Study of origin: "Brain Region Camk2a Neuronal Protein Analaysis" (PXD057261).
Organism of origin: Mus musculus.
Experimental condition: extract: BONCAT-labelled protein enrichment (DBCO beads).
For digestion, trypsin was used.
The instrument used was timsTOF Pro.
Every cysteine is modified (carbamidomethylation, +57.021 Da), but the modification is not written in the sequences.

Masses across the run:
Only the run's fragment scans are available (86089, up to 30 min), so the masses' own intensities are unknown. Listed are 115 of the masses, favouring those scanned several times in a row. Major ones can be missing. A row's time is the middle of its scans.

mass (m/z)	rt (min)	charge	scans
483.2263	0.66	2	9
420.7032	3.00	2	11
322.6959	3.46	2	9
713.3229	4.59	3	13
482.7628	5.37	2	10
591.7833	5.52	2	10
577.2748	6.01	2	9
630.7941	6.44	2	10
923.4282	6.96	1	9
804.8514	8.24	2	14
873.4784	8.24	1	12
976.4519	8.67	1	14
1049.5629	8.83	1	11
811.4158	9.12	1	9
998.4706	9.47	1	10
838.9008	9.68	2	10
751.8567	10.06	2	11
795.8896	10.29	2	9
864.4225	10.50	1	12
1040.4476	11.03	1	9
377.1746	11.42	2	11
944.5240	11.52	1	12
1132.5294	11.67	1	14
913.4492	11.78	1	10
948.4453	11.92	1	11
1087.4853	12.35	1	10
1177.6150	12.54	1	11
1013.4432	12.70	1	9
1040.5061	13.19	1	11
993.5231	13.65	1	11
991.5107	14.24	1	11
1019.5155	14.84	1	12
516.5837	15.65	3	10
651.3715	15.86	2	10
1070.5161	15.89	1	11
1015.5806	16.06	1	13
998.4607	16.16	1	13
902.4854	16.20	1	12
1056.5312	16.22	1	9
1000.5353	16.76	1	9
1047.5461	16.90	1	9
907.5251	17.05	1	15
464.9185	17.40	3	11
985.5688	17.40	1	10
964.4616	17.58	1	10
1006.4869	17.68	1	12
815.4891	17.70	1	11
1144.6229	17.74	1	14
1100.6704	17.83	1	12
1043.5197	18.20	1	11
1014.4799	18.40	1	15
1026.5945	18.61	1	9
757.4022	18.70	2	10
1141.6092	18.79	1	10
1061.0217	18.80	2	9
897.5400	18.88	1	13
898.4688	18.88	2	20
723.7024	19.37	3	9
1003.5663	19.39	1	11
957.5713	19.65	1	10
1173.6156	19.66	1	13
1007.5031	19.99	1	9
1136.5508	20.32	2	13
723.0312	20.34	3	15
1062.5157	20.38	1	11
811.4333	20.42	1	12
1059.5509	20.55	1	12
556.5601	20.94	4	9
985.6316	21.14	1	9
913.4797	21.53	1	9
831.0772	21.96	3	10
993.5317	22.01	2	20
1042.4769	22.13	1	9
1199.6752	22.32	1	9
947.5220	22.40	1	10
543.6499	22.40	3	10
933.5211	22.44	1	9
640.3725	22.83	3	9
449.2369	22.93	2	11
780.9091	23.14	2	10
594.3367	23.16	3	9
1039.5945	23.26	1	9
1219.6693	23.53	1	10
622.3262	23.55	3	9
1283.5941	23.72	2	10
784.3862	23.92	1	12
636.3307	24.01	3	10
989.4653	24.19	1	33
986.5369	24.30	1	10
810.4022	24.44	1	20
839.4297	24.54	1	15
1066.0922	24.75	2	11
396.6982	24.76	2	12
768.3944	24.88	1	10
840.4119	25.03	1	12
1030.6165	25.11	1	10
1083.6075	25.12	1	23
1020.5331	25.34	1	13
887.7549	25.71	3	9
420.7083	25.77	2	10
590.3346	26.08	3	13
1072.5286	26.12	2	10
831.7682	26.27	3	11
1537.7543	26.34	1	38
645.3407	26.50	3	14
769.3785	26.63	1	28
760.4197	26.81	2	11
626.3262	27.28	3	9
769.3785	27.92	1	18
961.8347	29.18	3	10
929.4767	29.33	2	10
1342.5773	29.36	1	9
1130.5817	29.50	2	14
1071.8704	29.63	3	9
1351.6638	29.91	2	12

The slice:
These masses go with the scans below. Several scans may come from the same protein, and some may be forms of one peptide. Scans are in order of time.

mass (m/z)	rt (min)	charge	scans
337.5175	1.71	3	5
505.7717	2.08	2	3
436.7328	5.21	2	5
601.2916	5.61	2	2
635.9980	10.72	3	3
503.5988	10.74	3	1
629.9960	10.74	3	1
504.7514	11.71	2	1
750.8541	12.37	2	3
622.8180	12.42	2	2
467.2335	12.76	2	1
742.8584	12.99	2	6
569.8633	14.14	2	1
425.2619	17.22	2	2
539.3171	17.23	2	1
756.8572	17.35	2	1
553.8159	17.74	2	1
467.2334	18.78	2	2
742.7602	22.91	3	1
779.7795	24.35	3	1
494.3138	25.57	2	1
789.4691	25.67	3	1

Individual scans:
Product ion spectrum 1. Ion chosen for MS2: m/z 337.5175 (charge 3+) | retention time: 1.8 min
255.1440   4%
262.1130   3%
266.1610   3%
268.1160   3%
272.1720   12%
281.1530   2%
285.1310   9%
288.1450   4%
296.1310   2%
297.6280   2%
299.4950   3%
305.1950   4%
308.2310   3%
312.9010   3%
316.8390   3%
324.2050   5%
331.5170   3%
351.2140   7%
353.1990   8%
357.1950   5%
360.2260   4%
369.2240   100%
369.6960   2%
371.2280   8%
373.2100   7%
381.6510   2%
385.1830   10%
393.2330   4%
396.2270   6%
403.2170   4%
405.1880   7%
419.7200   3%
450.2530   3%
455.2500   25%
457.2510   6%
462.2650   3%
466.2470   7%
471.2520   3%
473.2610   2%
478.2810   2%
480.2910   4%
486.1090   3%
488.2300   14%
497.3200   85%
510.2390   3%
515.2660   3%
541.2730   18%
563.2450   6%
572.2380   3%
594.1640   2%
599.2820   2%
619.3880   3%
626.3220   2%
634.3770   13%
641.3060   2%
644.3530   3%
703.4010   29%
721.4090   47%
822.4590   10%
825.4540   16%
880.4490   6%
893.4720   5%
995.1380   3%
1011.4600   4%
Ranking:
1) TSTSHKPPR, high, 99%
From: Microtubule-associated protein 6 (Map6, Q7TSJ2)
Labelled peaks:
255.14 y2-NH3+
266.16 internal HK
272.17 y2+
331.52 precursor-H2O+++
351.21 y3-H2O+
369.22 y3+
403.22 y7-NH3++
455.25 y8++
480.29 y4-NH3+
497.32 y4+
634.38 y5+
703.40 y6-H2O+
721.41 y6+
822.46 y7+

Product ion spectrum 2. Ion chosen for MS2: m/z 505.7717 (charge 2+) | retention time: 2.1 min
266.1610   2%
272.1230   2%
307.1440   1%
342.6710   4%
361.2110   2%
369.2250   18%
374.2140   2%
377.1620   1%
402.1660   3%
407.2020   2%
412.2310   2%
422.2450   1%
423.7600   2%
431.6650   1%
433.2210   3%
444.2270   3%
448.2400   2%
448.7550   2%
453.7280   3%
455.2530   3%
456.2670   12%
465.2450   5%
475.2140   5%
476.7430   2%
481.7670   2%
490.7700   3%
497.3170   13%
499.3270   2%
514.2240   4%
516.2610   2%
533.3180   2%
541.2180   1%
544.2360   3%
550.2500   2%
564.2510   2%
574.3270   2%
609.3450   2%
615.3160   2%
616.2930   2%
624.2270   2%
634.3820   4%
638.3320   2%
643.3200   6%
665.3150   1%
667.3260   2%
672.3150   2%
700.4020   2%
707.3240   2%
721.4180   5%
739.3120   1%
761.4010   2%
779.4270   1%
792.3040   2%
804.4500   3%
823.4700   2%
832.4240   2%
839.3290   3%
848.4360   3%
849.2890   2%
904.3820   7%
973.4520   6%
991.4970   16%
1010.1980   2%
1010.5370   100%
Same neutral mass as scan 1, at another charge and at about the same time. Shared peaks include that scan's y3+, y4+, y5+, y6+ and y8++.
Ranking:
1) TSTSHKPPR, high, 99%
From: Microtubule-associated protein 6 (Map6, Q7TSJ2)
Labelled peaks:
272.12 b3-H2O+
361.21 y6++
369.23 y3+
377.16 b4+
455.25 y8++
497.32 y4+
514.22 b5+
634.38 y5+
721.42 y6+
804.45 y7-H2O+
1010.54 precursor+

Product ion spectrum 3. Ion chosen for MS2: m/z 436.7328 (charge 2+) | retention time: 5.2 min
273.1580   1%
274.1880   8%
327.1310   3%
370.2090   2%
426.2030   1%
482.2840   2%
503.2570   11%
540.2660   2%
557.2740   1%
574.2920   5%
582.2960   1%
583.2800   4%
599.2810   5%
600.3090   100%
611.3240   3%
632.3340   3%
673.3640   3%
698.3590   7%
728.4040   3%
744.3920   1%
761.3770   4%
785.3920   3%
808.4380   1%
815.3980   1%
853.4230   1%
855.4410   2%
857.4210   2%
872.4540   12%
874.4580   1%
Ranking:
1) SGKPGGDVR, high, 99%
From: Succinyl-CoA:3-ketoacid coenzyme A transferase 1, mitochondrial (Oxct1, Q9D0K2)
Labelled peaks:
273.16 b3+
274.19 y2+
327.13 internal PGGD
370.21 b4+
503.26 y5+
582.30 y6-H2O+
583.28 y6-NH3+
599.28 b7+
600.31 y6+
698.36 b8+
728.40 y7+
872.45 precursor+

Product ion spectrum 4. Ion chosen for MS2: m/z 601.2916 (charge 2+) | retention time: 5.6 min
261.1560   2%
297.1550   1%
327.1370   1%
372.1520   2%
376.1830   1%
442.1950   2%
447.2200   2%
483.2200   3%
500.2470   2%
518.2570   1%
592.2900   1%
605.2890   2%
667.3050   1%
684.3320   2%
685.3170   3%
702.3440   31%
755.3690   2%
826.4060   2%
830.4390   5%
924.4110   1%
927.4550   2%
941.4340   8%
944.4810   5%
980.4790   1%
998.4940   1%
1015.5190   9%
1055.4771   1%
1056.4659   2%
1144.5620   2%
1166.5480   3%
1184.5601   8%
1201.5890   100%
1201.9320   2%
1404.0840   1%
Ranking:
1) GEANKPSAADNK, high, 99%
From: Microtubule-associated protein 6 (Map6, Q7TSJ2)
Labelled peaks:
261.16 y2+
372.15 b4+
376.18 y3+
442.20 internal PSAAD
447.22 y4+
483.22 b5-NH3+
500.25 b5+
518.26 y5+
592.29 precursor-H2O++
605.29 y6+
667.31 b7-NH3+
684.33 b7+
685.32 y7-NH3+
702.34 y7+
755.37 b8+
826.41 b9+
830.44 y8+
924.41 b10-NH3+
927.46 y9-NH3+
941.43 b10+
944.48 y9+
998.49 y10-NH3+
1015.52 y10+
1055.48 b11+
1144.56 y11+
1201.59 precursor+

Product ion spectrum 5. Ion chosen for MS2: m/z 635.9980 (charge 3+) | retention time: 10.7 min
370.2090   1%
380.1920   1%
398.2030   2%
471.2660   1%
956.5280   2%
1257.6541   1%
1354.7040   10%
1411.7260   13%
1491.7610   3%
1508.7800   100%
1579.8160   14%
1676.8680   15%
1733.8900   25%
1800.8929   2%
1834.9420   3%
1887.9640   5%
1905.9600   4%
Ranking:
1) ATGPAPGPSVDRETVAAPGR, high, 99%
From: Microtubule-associated protein 6 (Map6, Q7TSJ2)
Labelled peaks:
370.21 a5+
380.19 b5-H2O+
398.20 b5+
471.27 y5+
956.53 y9+
1257.65 y12+
1354.70 y13+
1411.73 y14+
1491.76 y15-NH3+
1508.78 y15+
1579.82 y16+
1676.87 y17+
1733.89 y18+
1834.94 y19+

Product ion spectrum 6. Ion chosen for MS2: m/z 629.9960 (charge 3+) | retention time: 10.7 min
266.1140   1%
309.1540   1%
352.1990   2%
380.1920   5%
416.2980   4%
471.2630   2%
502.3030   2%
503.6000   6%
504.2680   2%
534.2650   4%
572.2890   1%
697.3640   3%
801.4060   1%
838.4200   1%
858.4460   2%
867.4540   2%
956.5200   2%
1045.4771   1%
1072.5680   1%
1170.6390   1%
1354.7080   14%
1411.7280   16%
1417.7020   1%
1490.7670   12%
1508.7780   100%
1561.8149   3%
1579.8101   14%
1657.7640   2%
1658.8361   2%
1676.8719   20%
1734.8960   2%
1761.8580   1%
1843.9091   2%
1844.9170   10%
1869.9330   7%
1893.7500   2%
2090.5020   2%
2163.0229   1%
Ranking:
1) AT(-18.01)GPAPGPSVDRETVAAPGR, very low, 35%
2) another sequence or form, medium, 65%
From: Microtubule-associated protein 6 (Map6, Q7TSJ2), if the peptide is right
Labelled peaks:
309.15 b4+
352.20 a5+
380.19 b5+
471.26 y5+
534.27 b7+
697.36 y14-H2O++
858.45 y18-H2O++
867.45 y18++
956.52 y9+
1170.64 y11+
1354.71 y13+
1411.73 y14+
1417.70 b15+
1490.77 y15-H2O+
1508.78 y15+
1561.81 y16-H2O+
1579.81 y16+
1658.84 y17-H2O+
1676.87 y17+

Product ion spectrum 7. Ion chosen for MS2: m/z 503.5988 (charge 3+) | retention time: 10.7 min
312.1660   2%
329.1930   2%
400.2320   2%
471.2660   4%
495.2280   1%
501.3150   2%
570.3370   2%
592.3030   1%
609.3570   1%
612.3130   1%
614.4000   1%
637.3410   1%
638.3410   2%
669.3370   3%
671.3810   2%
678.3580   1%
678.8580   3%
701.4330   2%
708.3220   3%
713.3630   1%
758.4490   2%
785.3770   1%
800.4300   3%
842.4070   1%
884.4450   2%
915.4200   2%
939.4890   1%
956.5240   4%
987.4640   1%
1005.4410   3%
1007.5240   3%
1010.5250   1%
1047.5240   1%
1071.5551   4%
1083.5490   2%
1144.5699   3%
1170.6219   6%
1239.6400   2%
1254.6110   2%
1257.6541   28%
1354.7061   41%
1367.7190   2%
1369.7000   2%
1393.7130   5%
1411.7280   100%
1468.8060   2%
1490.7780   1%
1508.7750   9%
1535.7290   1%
Against scan 5, this peptide measures about 397.20 Da lighter. Shared peaks include that scan's y5+, y9+, y12+, y13+ and y14+.
Ranking:
1) PGPSVDRETVAAPGR, high, 99%
From: Microtubule-associated protein 6 (Map6, Q7TSJ2)
Labelled peaks:
312.17 y3-NH3+
329.19 y3+
400.23 y4+
471.27 y5+
570.34 y6+
669.34 y13-NH3++
671.38 y7+
800.43 y8+
939.49 y9-NH3+
956.52 y9+
1071.56 y10+
1170.62 y11+
1239.64 y12-H2O+
1257.65 y12+
1354.71 y13+
1393.71 y14-H2O+
1411.73 y14+
1508.78 precursor+

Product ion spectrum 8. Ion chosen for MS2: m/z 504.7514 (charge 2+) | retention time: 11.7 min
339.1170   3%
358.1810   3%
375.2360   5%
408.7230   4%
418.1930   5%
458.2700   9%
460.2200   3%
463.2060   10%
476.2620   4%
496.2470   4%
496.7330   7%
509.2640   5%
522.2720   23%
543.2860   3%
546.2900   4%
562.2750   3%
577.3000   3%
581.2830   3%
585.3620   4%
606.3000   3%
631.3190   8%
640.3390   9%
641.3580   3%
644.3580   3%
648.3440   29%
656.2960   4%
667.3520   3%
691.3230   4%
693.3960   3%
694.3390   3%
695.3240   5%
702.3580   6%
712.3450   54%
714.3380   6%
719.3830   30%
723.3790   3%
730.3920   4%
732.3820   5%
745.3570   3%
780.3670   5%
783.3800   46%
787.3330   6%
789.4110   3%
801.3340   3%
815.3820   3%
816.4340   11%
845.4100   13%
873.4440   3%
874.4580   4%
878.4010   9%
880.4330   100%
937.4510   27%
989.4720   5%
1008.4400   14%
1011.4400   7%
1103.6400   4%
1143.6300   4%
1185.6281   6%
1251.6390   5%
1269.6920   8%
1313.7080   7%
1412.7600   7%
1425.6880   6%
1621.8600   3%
Ranking:
1) AGPAW(+3.99)M(+15.99)VTR, fairly high, 90%
From: Microtubule-associated protein 6 (Map6, Q7TSJ2)
Labelled peaks:
375.24 y3+
458.27 y4-CH4SO+
460.22 y8-H2O++
522.27 y4+
648.34 y5-CH4SO+
694.34 y5-H2O+
695.32 y5-NH3+
712.35 y5+
719.38 y6-CH4SO+
783.38 y6+
816.43 y7-CH4SO+
880.43 y7+
937.45 y8+

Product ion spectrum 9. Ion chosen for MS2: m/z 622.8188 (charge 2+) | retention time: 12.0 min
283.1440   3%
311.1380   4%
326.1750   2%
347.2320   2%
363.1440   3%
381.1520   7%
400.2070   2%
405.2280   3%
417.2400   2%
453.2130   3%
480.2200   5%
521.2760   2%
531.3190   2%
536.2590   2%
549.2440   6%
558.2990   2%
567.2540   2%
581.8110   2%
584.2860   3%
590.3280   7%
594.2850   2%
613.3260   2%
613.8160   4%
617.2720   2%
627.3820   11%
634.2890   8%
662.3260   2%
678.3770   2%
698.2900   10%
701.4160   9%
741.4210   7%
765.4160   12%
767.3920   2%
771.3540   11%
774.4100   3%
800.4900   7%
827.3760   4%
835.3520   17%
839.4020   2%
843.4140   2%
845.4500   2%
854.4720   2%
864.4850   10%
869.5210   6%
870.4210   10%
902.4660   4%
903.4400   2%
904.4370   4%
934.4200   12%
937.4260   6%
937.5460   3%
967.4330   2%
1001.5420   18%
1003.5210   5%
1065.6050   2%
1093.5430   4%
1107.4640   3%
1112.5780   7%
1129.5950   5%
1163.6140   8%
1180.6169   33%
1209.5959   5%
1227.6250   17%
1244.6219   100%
Ranking:
1) DQHVSIM(+15.99)ASLK, high, 99%
From: Microtubule-associated protein 6 (Map6, Q7TSJ2)
Labelled peaks:
347.23 y3+
363.14 b3-H2O+
381.15 b3+
480.22 b4+
549.24 b5-H2O+
567.25 b5+
613.82 precursor-H2O++
662.33 b6-H2O+
678.38 y6+
701.42 y7-CH4SO+
765.42 y7+
800.49 y8-CH4SO+
827.38 b7+
864.49 y8+
937.55 y9-CH4SO+
967.43 b9-H2O+
1001.54 y9+
1065.61 y10-CH4SO+
1112.58 y10-NH3+
1129.60 y10+
1244.62 precursor+

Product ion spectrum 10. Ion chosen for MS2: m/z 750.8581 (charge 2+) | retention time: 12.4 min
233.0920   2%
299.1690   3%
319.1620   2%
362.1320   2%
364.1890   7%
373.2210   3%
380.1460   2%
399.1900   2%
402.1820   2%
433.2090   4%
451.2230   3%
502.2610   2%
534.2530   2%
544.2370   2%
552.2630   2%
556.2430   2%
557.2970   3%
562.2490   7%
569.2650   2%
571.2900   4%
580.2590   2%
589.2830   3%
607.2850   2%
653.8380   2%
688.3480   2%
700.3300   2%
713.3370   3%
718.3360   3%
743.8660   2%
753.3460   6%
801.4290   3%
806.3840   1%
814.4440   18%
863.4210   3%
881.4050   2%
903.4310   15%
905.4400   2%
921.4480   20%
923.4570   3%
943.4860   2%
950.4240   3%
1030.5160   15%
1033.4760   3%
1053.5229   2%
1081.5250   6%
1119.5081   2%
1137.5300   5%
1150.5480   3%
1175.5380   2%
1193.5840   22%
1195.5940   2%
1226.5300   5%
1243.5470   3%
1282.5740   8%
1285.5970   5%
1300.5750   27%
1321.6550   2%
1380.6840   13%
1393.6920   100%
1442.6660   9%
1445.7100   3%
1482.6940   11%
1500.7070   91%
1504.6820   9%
Ranking:
1) SLYSEPFKECP(+15.99)K, low, 40%
2) another sequence or form, low, 60%
From: Microtubule-associated protein 6 (Map6, Q7TSJ2), if the peptide is right
Labelled peaks:
364.19 b3+
373.22 internal PFK
380.15 internal YSE
402.18 y3-H2O+
433.21 b4-H2O+
451.22 b4+
552.26 a5+
562.25 b5-H2O+
569.27 y9++
580.26 b5+
806.38 b7-H2O+
903.43 y7-H2O+
921.45 y7+
1033.48 y8-NH3+
1053.52 a9+
1081.53 b9+
1119.51 y9-H2O+
1137.53 y9+
1282.57 y10-H2O+
1300.58 y10+
1500.71 precursor+

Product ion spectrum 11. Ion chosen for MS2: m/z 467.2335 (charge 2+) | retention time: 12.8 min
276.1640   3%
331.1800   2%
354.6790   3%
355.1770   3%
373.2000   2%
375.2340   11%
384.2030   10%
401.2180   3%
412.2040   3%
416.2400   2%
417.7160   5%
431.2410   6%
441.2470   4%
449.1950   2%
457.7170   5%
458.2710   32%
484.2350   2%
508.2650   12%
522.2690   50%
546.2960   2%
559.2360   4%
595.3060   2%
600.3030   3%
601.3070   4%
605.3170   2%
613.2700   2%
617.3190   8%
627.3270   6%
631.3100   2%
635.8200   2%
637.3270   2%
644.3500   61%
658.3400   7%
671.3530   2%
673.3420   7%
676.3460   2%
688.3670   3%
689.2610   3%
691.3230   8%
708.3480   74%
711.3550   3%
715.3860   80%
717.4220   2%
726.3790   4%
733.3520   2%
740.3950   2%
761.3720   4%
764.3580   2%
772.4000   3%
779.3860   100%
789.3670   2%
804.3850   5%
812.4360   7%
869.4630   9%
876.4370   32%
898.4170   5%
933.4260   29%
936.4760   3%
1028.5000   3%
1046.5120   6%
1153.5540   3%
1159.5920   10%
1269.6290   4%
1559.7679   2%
Compared with scan 8, this peptide measures about 75.04 Da lighter. Shared peaks include that scan's y3+ and y4+. Moved by the same mass: scan 8's y6+ to 708.35 (y5+ here).
Ranking:
1) GPAWM(+15.99)VTR, high, 99%
From: Microtubule-associated protein 6 (Map6, Q7TSJ2)
Labelled peaks:
276.16 y2+
354.68 y5++
355.18 internal PAW
375.23 y3+
458.27 y4-CH4SO+
522.27 y4+
559.24 b5+
644.35 y5-CH4SO+
691.32 y5-NH3+
708.35 y5+
715.39 y6-CH4SO+
761.37 y6-H2O+
779.39 y6+
812.44 y7-CH4SO+
876.44 y7+

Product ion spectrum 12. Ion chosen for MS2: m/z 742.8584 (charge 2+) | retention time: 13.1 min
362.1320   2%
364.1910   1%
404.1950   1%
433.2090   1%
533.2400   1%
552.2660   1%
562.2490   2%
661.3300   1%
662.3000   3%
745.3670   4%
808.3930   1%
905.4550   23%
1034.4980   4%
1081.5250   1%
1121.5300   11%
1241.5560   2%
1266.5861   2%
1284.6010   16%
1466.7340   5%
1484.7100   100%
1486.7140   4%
Ranking:
1) SLYSEPFKECPK, high, 99%
From: Microtubule-associated protein 6 (Map6, Q7TSJ2)
Labelled peaks:
364.19 b3+
404.20 y3+
433.21 b4-H2O+
533.24 y4+
552.27 y9-H2O++
562.25 b5-H2O+
661.33 y5+
662.30 internal PFKEC
808.39 y6+
905.46 y7+
1034.50 y8+
1081.53 b9+
1121.53 y9+
1241.56 b10+
1266.59 y10-H2O+
1284.60 y10+
1484.71 precursor+

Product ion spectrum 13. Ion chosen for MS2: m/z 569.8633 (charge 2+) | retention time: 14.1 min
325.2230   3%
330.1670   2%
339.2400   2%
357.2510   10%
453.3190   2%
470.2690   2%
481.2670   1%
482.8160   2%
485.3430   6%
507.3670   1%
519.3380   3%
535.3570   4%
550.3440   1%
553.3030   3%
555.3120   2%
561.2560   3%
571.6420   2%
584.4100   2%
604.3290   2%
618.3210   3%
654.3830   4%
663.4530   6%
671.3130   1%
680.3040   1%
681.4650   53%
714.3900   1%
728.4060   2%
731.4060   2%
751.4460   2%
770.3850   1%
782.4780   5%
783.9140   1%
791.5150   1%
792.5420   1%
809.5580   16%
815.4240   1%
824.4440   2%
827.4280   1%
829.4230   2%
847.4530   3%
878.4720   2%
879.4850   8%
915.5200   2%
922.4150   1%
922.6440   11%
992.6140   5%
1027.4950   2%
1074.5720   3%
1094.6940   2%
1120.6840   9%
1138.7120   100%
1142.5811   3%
Ranking:
1) TDIKPVKPIK, high, 99%
From: Microtubule-associated protein 6 (Map6, Q7TSJ2)
Labelled peaks:
325.22 internal KPV
330.17 b3+
339.24 y3-H2O+
357.25 y3+
453.32 y8-NH3++
485.34 y4+
519.34 y9++
535.36 internal PVKPI
555.31 b5+
584.41 y5+
654.38 b6+
681.47 y6+
782.48 b7+
792.54 y7-NH3+
809.56 y7+
922.64 y8+
992.61 b9+
1138.71 precursor+

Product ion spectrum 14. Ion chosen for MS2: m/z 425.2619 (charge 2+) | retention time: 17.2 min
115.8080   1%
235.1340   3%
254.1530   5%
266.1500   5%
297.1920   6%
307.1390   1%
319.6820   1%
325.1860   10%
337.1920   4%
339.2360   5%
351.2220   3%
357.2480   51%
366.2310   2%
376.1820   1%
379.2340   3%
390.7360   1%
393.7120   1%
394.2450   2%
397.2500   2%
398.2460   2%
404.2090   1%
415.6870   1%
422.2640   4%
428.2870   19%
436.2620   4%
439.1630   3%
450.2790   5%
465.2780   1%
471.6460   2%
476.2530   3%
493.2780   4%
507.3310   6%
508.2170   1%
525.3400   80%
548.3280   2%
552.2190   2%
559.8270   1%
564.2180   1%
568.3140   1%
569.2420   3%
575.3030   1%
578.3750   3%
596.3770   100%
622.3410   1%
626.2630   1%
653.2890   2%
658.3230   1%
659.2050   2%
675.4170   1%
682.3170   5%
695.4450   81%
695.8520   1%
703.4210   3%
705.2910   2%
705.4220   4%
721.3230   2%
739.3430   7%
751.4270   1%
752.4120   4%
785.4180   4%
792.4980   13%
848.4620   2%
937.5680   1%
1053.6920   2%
Ranking:
1) GPVAPAPIK, high, 99%
From: Microtubule-associated protein 6 (Map6, Q7TSJ2)
Labelled peaks:
254.15 b3+
266.15 internal PAP
297.19 a4+
325.19 b4+
357.25 y3+
379.23 internal PAPI
428.29 y4+
493.28 b6+
525.34 y5+
596.38 y6+
675.42 a8+
695.45 y7+
703.42 b8+
792.50 y8+

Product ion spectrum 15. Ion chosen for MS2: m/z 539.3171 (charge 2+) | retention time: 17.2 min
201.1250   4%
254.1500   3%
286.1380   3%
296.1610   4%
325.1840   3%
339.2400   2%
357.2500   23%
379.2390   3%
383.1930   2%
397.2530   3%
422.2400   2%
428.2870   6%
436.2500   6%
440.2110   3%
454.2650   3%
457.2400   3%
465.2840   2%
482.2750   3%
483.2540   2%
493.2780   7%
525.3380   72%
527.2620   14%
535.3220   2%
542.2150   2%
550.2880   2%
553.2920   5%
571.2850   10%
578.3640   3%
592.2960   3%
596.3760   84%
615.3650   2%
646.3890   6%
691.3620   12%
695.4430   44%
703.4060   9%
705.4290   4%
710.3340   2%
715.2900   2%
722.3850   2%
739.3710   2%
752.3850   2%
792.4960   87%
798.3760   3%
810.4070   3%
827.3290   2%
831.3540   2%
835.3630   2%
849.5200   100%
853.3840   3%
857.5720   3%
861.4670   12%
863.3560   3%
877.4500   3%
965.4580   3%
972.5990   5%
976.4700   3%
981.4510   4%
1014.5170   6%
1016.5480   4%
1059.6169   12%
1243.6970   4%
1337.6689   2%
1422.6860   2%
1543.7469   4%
Relative to scan 14, this peptide measures about 228.11 Da heavier. Shared peaks include that scan's y3+, y4+, y5+, y6+, y7+ and y8+. Shifted by that mass: that scan's b4+ to 553.29 (b6+ here).
Ranking:
1) DLGPVAPAPIK, high, 99%
From: Microtubule-associated protein 6 (Map6, Q7TSJ2)
Labelled peaks:
201.13 a2+
254.15 internal GPV
286.14 b3+
325.18 internal GPVA
339.24 y3-H2O+
357.25 y3+
383.19 b4+
428.29 y4+
525.34 y5+
553.29 b6+
596.38 y6+
695.44 y7+
792.50 y8+
849.52 y9+

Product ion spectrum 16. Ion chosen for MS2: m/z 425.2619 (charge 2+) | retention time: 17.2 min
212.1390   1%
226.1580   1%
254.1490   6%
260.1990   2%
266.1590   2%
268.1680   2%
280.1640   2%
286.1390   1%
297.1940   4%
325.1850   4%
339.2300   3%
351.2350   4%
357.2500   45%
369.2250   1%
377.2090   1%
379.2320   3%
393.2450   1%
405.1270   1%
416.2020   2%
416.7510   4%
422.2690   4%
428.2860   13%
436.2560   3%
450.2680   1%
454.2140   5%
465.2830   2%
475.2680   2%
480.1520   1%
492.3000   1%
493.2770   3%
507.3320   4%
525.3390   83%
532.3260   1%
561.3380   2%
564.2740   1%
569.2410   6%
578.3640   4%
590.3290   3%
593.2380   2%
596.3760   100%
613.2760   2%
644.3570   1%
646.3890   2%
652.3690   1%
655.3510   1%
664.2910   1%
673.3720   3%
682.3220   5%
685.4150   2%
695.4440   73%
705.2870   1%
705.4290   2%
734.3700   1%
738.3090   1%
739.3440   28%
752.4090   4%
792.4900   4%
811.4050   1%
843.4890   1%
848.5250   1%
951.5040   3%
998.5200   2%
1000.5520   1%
The same precursor as scan 14 and at about the same time. Shared peaks include that scan's b4+, b6+, y3+, y4+, y5+, y6+, y7+ and y8+.
Ranking:
1) GPVAPAPIK, high, 99%
From: Microtubule-associated protein 6 (Map6, Q7TSJ2)
Labelled peaks:
226.16 a3+
254.15 b3+
260.20 y2+
297.19 a4+
325.19 b4+
357.25 y3+
379.23 internal PAPI
416.75 precursor-NH3++
428.29 y4+
436.26 internal PVAPA
465.28 a6+
475.27 b6-H2O+
493.28 b6+
525.34 y5+
590.33 b7+
596.38 y6+
695.44 y7+
792.49 y8+

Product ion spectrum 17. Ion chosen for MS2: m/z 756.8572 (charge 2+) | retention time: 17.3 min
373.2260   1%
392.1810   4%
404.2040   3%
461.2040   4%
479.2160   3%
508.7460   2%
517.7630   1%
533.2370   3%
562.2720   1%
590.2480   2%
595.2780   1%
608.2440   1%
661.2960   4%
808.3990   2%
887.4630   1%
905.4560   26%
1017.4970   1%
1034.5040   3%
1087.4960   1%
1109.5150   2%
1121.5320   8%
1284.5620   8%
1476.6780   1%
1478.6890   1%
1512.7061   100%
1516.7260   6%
Compared with scan 12, this peptide measures about 28.00 Da heavier. The peaks in common include that scan's y3+, y4+, y6+, y7+, y8+ and y9+. Shifted by that mass: scan 12's b3+ to 392.18, b9+ to 1109.52.
Ranking:
1) (+27.99)-SLYSEPFKECPK, medium, 80%
2) another sequence or form, very low, 20%
From: Microtubule-associated protein 6 (Map6, Q7TSJ2), if the peptide is right
Labelled peaks:
373.23 internal PFK
392.18 b3+
404.20 y3+
461.20 b4-H2O+
479.22 b4+
508.75 y8-H2O++
533.24 y4+
590.25 b5-H2O+
808.40 y6+
905.46 y7+
1034.50 y8+
1109.52 b9+
1121.53 y9+
1512.71 precursor+

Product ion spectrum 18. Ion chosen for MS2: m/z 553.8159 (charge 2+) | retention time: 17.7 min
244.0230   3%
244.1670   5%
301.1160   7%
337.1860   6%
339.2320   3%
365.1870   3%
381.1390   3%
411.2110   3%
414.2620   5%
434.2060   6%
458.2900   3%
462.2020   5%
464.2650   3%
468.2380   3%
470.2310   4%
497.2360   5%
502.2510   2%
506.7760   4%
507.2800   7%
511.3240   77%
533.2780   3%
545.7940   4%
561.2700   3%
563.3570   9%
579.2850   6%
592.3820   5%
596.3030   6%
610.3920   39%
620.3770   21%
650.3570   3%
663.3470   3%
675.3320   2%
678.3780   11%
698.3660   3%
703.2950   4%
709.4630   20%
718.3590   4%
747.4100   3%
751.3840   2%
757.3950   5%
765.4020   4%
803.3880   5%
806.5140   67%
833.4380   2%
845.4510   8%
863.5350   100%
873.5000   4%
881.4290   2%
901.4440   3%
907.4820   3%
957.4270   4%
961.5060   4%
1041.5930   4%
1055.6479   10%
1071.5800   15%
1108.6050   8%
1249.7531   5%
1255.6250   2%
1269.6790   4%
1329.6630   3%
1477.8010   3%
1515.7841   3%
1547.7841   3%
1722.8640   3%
Ranking:
1) DQGPVVPGLPK, high, 99%
From: Microtubule-associated protein 6 (Map6, Q7TSJ2)
Labelled peaks:
244.17 y2+
301.12 b3+
381.14 b4-NH3+
497.24 b5+
511.32 y5+
563.36 internal PVVPGL
596.30 b6+
610.39 y6+
709.46 y7+
806.51 y8+
845.45 b9-H2O+
863.54 y9+

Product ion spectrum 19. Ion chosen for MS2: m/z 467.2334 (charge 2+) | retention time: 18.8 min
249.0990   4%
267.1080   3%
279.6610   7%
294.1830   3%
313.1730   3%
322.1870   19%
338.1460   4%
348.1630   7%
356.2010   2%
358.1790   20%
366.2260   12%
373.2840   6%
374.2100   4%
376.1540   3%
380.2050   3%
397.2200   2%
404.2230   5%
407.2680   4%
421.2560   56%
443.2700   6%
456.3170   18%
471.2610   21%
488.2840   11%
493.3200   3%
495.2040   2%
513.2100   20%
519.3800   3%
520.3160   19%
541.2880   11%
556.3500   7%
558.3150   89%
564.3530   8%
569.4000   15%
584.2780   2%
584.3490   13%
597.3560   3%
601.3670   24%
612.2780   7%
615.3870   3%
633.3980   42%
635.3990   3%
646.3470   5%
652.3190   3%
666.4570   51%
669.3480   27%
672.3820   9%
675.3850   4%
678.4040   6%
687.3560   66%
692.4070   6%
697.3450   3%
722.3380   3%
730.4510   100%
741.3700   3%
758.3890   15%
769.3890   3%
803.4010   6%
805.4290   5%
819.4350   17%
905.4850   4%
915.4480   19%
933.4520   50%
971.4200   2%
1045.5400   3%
Ranking:
1) (-17.03)-QWSQVFR, medium, 75%
2) another sequence or form, very low, 25%
From: LINE-1 type transposase domain-containing protein 1 (L1td1, Q587J6), if the peptide is right
Labelled peaks:
322.19 y2+
404.22 y3-NH3+
421.26 y3+
495.20 b4-H2O+
513.21 b4+
612.28 b5+
933.45 precursor+

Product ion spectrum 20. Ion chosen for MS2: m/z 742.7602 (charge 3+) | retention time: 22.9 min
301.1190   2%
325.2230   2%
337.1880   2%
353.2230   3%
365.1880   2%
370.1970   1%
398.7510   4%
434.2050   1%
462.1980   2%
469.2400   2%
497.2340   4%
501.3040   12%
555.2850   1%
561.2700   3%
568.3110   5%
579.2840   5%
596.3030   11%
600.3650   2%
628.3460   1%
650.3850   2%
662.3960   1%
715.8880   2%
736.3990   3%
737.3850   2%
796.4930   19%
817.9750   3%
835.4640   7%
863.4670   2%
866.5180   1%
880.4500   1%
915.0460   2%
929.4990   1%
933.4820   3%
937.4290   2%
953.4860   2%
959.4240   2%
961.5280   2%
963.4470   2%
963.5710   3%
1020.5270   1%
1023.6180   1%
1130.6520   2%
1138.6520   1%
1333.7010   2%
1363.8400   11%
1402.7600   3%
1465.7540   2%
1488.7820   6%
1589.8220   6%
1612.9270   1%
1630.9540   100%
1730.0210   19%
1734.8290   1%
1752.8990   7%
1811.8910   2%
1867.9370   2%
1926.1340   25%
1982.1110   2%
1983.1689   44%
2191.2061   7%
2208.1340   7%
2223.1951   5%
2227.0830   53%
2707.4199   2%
Relative to scan 18, this peptide measures about 1119.64 Da heavier. The peaks in common include that scan's b3+, b5+ and b6+. Shifted by that mass: scan 18's y5+ to 1630.95 (y16+ here), y6+ to 1730.02 (y17+ here), y8+ to 1926.13 (y19+ here), y9+ to 1983.17 (y20+ here).
Ranking:
1) DQGPVVPGLPKDQVPVVPGSLK, high, 99%
From: Microtubule-associated protein 6 (Map6, Q7TSJ2)
Labelled peaks:
301.12 b3+
398.75 y8++
469.24 a5+
497.23 b5+
501.30 y5+
568.31 a6+
579.28 b6-NH3+
596.30 b6+
600.37 y6+
715.89 b14++
796.49 y8+
835.46 a9+
863.47 b9+
915.05 y18++
963.57 y19++
1023.62 y10+
1138.65 y11+
1612.93 y16-H2O+
1630.95 y16+
1730.02 y17+
1926.13 y19+
1983.17 y20+

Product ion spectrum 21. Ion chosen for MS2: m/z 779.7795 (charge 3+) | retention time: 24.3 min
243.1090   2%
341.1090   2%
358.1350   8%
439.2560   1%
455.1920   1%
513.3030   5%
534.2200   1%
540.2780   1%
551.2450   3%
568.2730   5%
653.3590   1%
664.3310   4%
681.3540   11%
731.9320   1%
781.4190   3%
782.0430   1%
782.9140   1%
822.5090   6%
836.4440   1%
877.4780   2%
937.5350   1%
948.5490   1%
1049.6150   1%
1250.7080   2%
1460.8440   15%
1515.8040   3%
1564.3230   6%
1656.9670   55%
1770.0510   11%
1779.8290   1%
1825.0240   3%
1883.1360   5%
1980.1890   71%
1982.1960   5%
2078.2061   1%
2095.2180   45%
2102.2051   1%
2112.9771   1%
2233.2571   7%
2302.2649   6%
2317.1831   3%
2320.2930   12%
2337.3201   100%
Ranking:
1) NQDPIIPVPLKGQDPLVPAPTK, fairly high, 90%
From: Microtubule-associated protein 6 (Map6, Q7TSJ2)
Labelled peaks:
243.11 b2+
341.11 b3-NH3+
358.14 b3+
439.26 internal DPII
455.19 b4+
513.30 y5+
540.28 a5+
551.25 b5-NH3+
568.27 b5+
653.36 a6+
664.33 b6-NH3+
681.35 b6+
822.51 y8+
877.48 b8+
937.54 y9+
1250.71 y12+
1460.84 y14+
1515.80 b14+
1656.97 y16+
1770.05 y17+
1825.02 b17+
1883.14 y18+
1980.19 y19+
2078.21 y20-NH3+
2095.22 y20+
2337.32 precursor+

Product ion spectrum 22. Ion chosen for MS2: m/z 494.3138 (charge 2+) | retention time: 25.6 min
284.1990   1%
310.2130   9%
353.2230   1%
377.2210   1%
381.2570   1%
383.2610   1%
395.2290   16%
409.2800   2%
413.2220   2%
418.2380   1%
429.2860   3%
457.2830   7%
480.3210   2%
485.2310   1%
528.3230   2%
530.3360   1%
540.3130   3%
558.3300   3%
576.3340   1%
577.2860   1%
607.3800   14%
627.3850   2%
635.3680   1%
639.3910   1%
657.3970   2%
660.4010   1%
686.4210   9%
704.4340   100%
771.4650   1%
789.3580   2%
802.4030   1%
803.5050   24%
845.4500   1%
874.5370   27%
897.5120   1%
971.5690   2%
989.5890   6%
Ranking:
1) IAVPLVFTK, high, 99%
From: Microtubule-associated protein 6 (Map6, Q7TSJ2)
Labelled peaks:
284.20 b3+
310.21 internal VPL
377.22 y3-H2O+
381.26 b4+
395.23 y3+
409.28 internal VPLV
457.28 internal PLVF
558.33 internal PLVFT
607.38 y5+
686.42 y6-H2O+
704.43 y6+
803.51 y7+
874.54 y8+

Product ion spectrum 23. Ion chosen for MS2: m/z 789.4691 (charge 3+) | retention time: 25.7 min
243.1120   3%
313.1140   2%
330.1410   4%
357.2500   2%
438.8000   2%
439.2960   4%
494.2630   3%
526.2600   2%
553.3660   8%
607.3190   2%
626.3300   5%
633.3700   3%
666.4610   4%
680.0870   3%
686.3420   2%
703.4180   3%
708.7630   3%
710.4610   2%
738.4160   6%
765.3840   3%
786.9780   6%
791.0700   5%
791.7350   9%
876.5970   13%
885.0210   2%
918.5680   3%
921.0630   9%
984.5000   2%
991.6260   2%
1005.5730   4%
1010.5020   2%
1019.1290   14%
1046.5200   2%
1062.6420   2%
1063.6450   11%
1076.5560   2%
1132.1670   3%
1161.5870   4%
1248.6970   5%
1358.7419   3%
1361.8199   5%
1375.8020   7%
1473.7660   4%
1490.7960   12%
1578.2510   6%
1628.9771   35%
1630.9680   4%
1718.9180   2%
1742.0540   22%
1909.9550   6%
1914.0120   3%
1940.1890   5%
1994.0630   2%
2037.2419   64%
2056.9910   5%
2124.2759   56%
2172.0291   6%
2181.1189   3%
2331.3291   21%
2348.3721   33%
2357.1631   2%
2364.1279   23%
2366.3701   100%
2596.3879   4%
Ranking:
1) NQSPVVLGPIKNQDPIIPVPLK, high, 99%
From: Microtubule-associated protein 6 (Map6, Q7TSJ2)
Labelled peaks:
243.11 b2+
313.11 b3-NH3+
330.14 b3+
357.25 y3+
438.80 y8++
439.30 y4-NH3+
526.26 b5+
553.37 y5+
607.32 b6-H2O+
666.46 y6+
708.76 y20+++
738.42 b7+
876.60 y8+
921.06 y17++
991.63 y9+
1005.57 b10+
1019.13 y19++
1062.64 y20++
1358.74 b13-NH3+
1361.82 y12+
1473.77 b14-NH3+
1490.80 b14+
1628.98 y15+
1742.05 y16+
1940.19 y18+
2037.24 y19+
2124.28 y20+
2366.37 precursor+

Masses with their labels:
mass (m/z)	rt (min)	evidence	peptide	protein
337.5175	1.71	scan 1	TSTSHKPPR	Map6
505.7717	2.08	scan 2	TSTSHKPPR	Map6
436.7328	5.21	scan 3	SGKPGGDVR	Oxct1
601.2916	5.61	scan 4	GEANKPSAADNK	Map6
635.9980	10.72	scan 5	ATGPAPGPSVDRETVAAPGR	Map6
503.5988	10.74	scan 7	PGPSVDRETVAAPGR	Map6
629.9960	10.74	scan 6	AT(-18.01)GPAPGPSVDRETVAAPGR (only a guess)	Map6, if the peptide is right
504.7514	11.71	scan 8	AGPAW(+3.99)M(+15.99)VTR	Map6
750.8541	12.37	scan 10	SLYSEPFKECP(+15.99)K (only a guess)	Map6, if the peptide is right
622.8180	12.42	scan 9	DQHVSIM(+15.99)ASLK	Map6
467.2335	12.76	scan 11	GPAWM(+15.99)VTR	Map6
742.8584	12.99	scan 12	SLYSEPFKECPK	Map6
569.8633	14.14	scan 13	TDIKPVKPIK	Map6
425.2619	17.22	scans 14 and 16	GPVAPAPIK	Map6
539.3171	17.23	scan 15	DLGPVAPAPIK	Map6
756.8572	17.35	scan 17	(+27.99)-SLYSEPFKECPK (uncertain)	Map6, if the peptide is right
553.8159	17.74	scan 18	DQGPVVPGLPK	Map6
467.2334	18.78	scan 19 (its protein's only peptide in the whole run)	(-17.03)-QWSQVFR (uncertain)	L1td1, if the peptide is right (rests on one peptide)
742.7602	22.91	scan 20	DQGPVVPGLPKDQVPVVPGSLK	Map6
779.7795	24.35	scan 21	NQDPIIPVPLKGQDPLVPAPTK	Map6
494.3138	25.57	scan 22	IAVPLVFTK	Map6
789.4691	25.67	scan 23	NQSPVVLGPIKNQDPIIPVPLK	Map6

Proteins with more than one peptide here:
- Scans 1, 2, 4, 5, 7, 8, 9, 11, 12, 13, 14, 15, 16, 18, 20, 21, 22 and 23: 16 peptides of Microtubule-associated protein 6 (Map6, Q7TSJ2). These scans cover residues 24-32, 78-97, 239-247, 438-447, 471-482, 491-502, 516-524, 608-629, 652-662, 740-750 and 830-862 of its 906 residues. Scans 6, 10 and 17 may belong here too.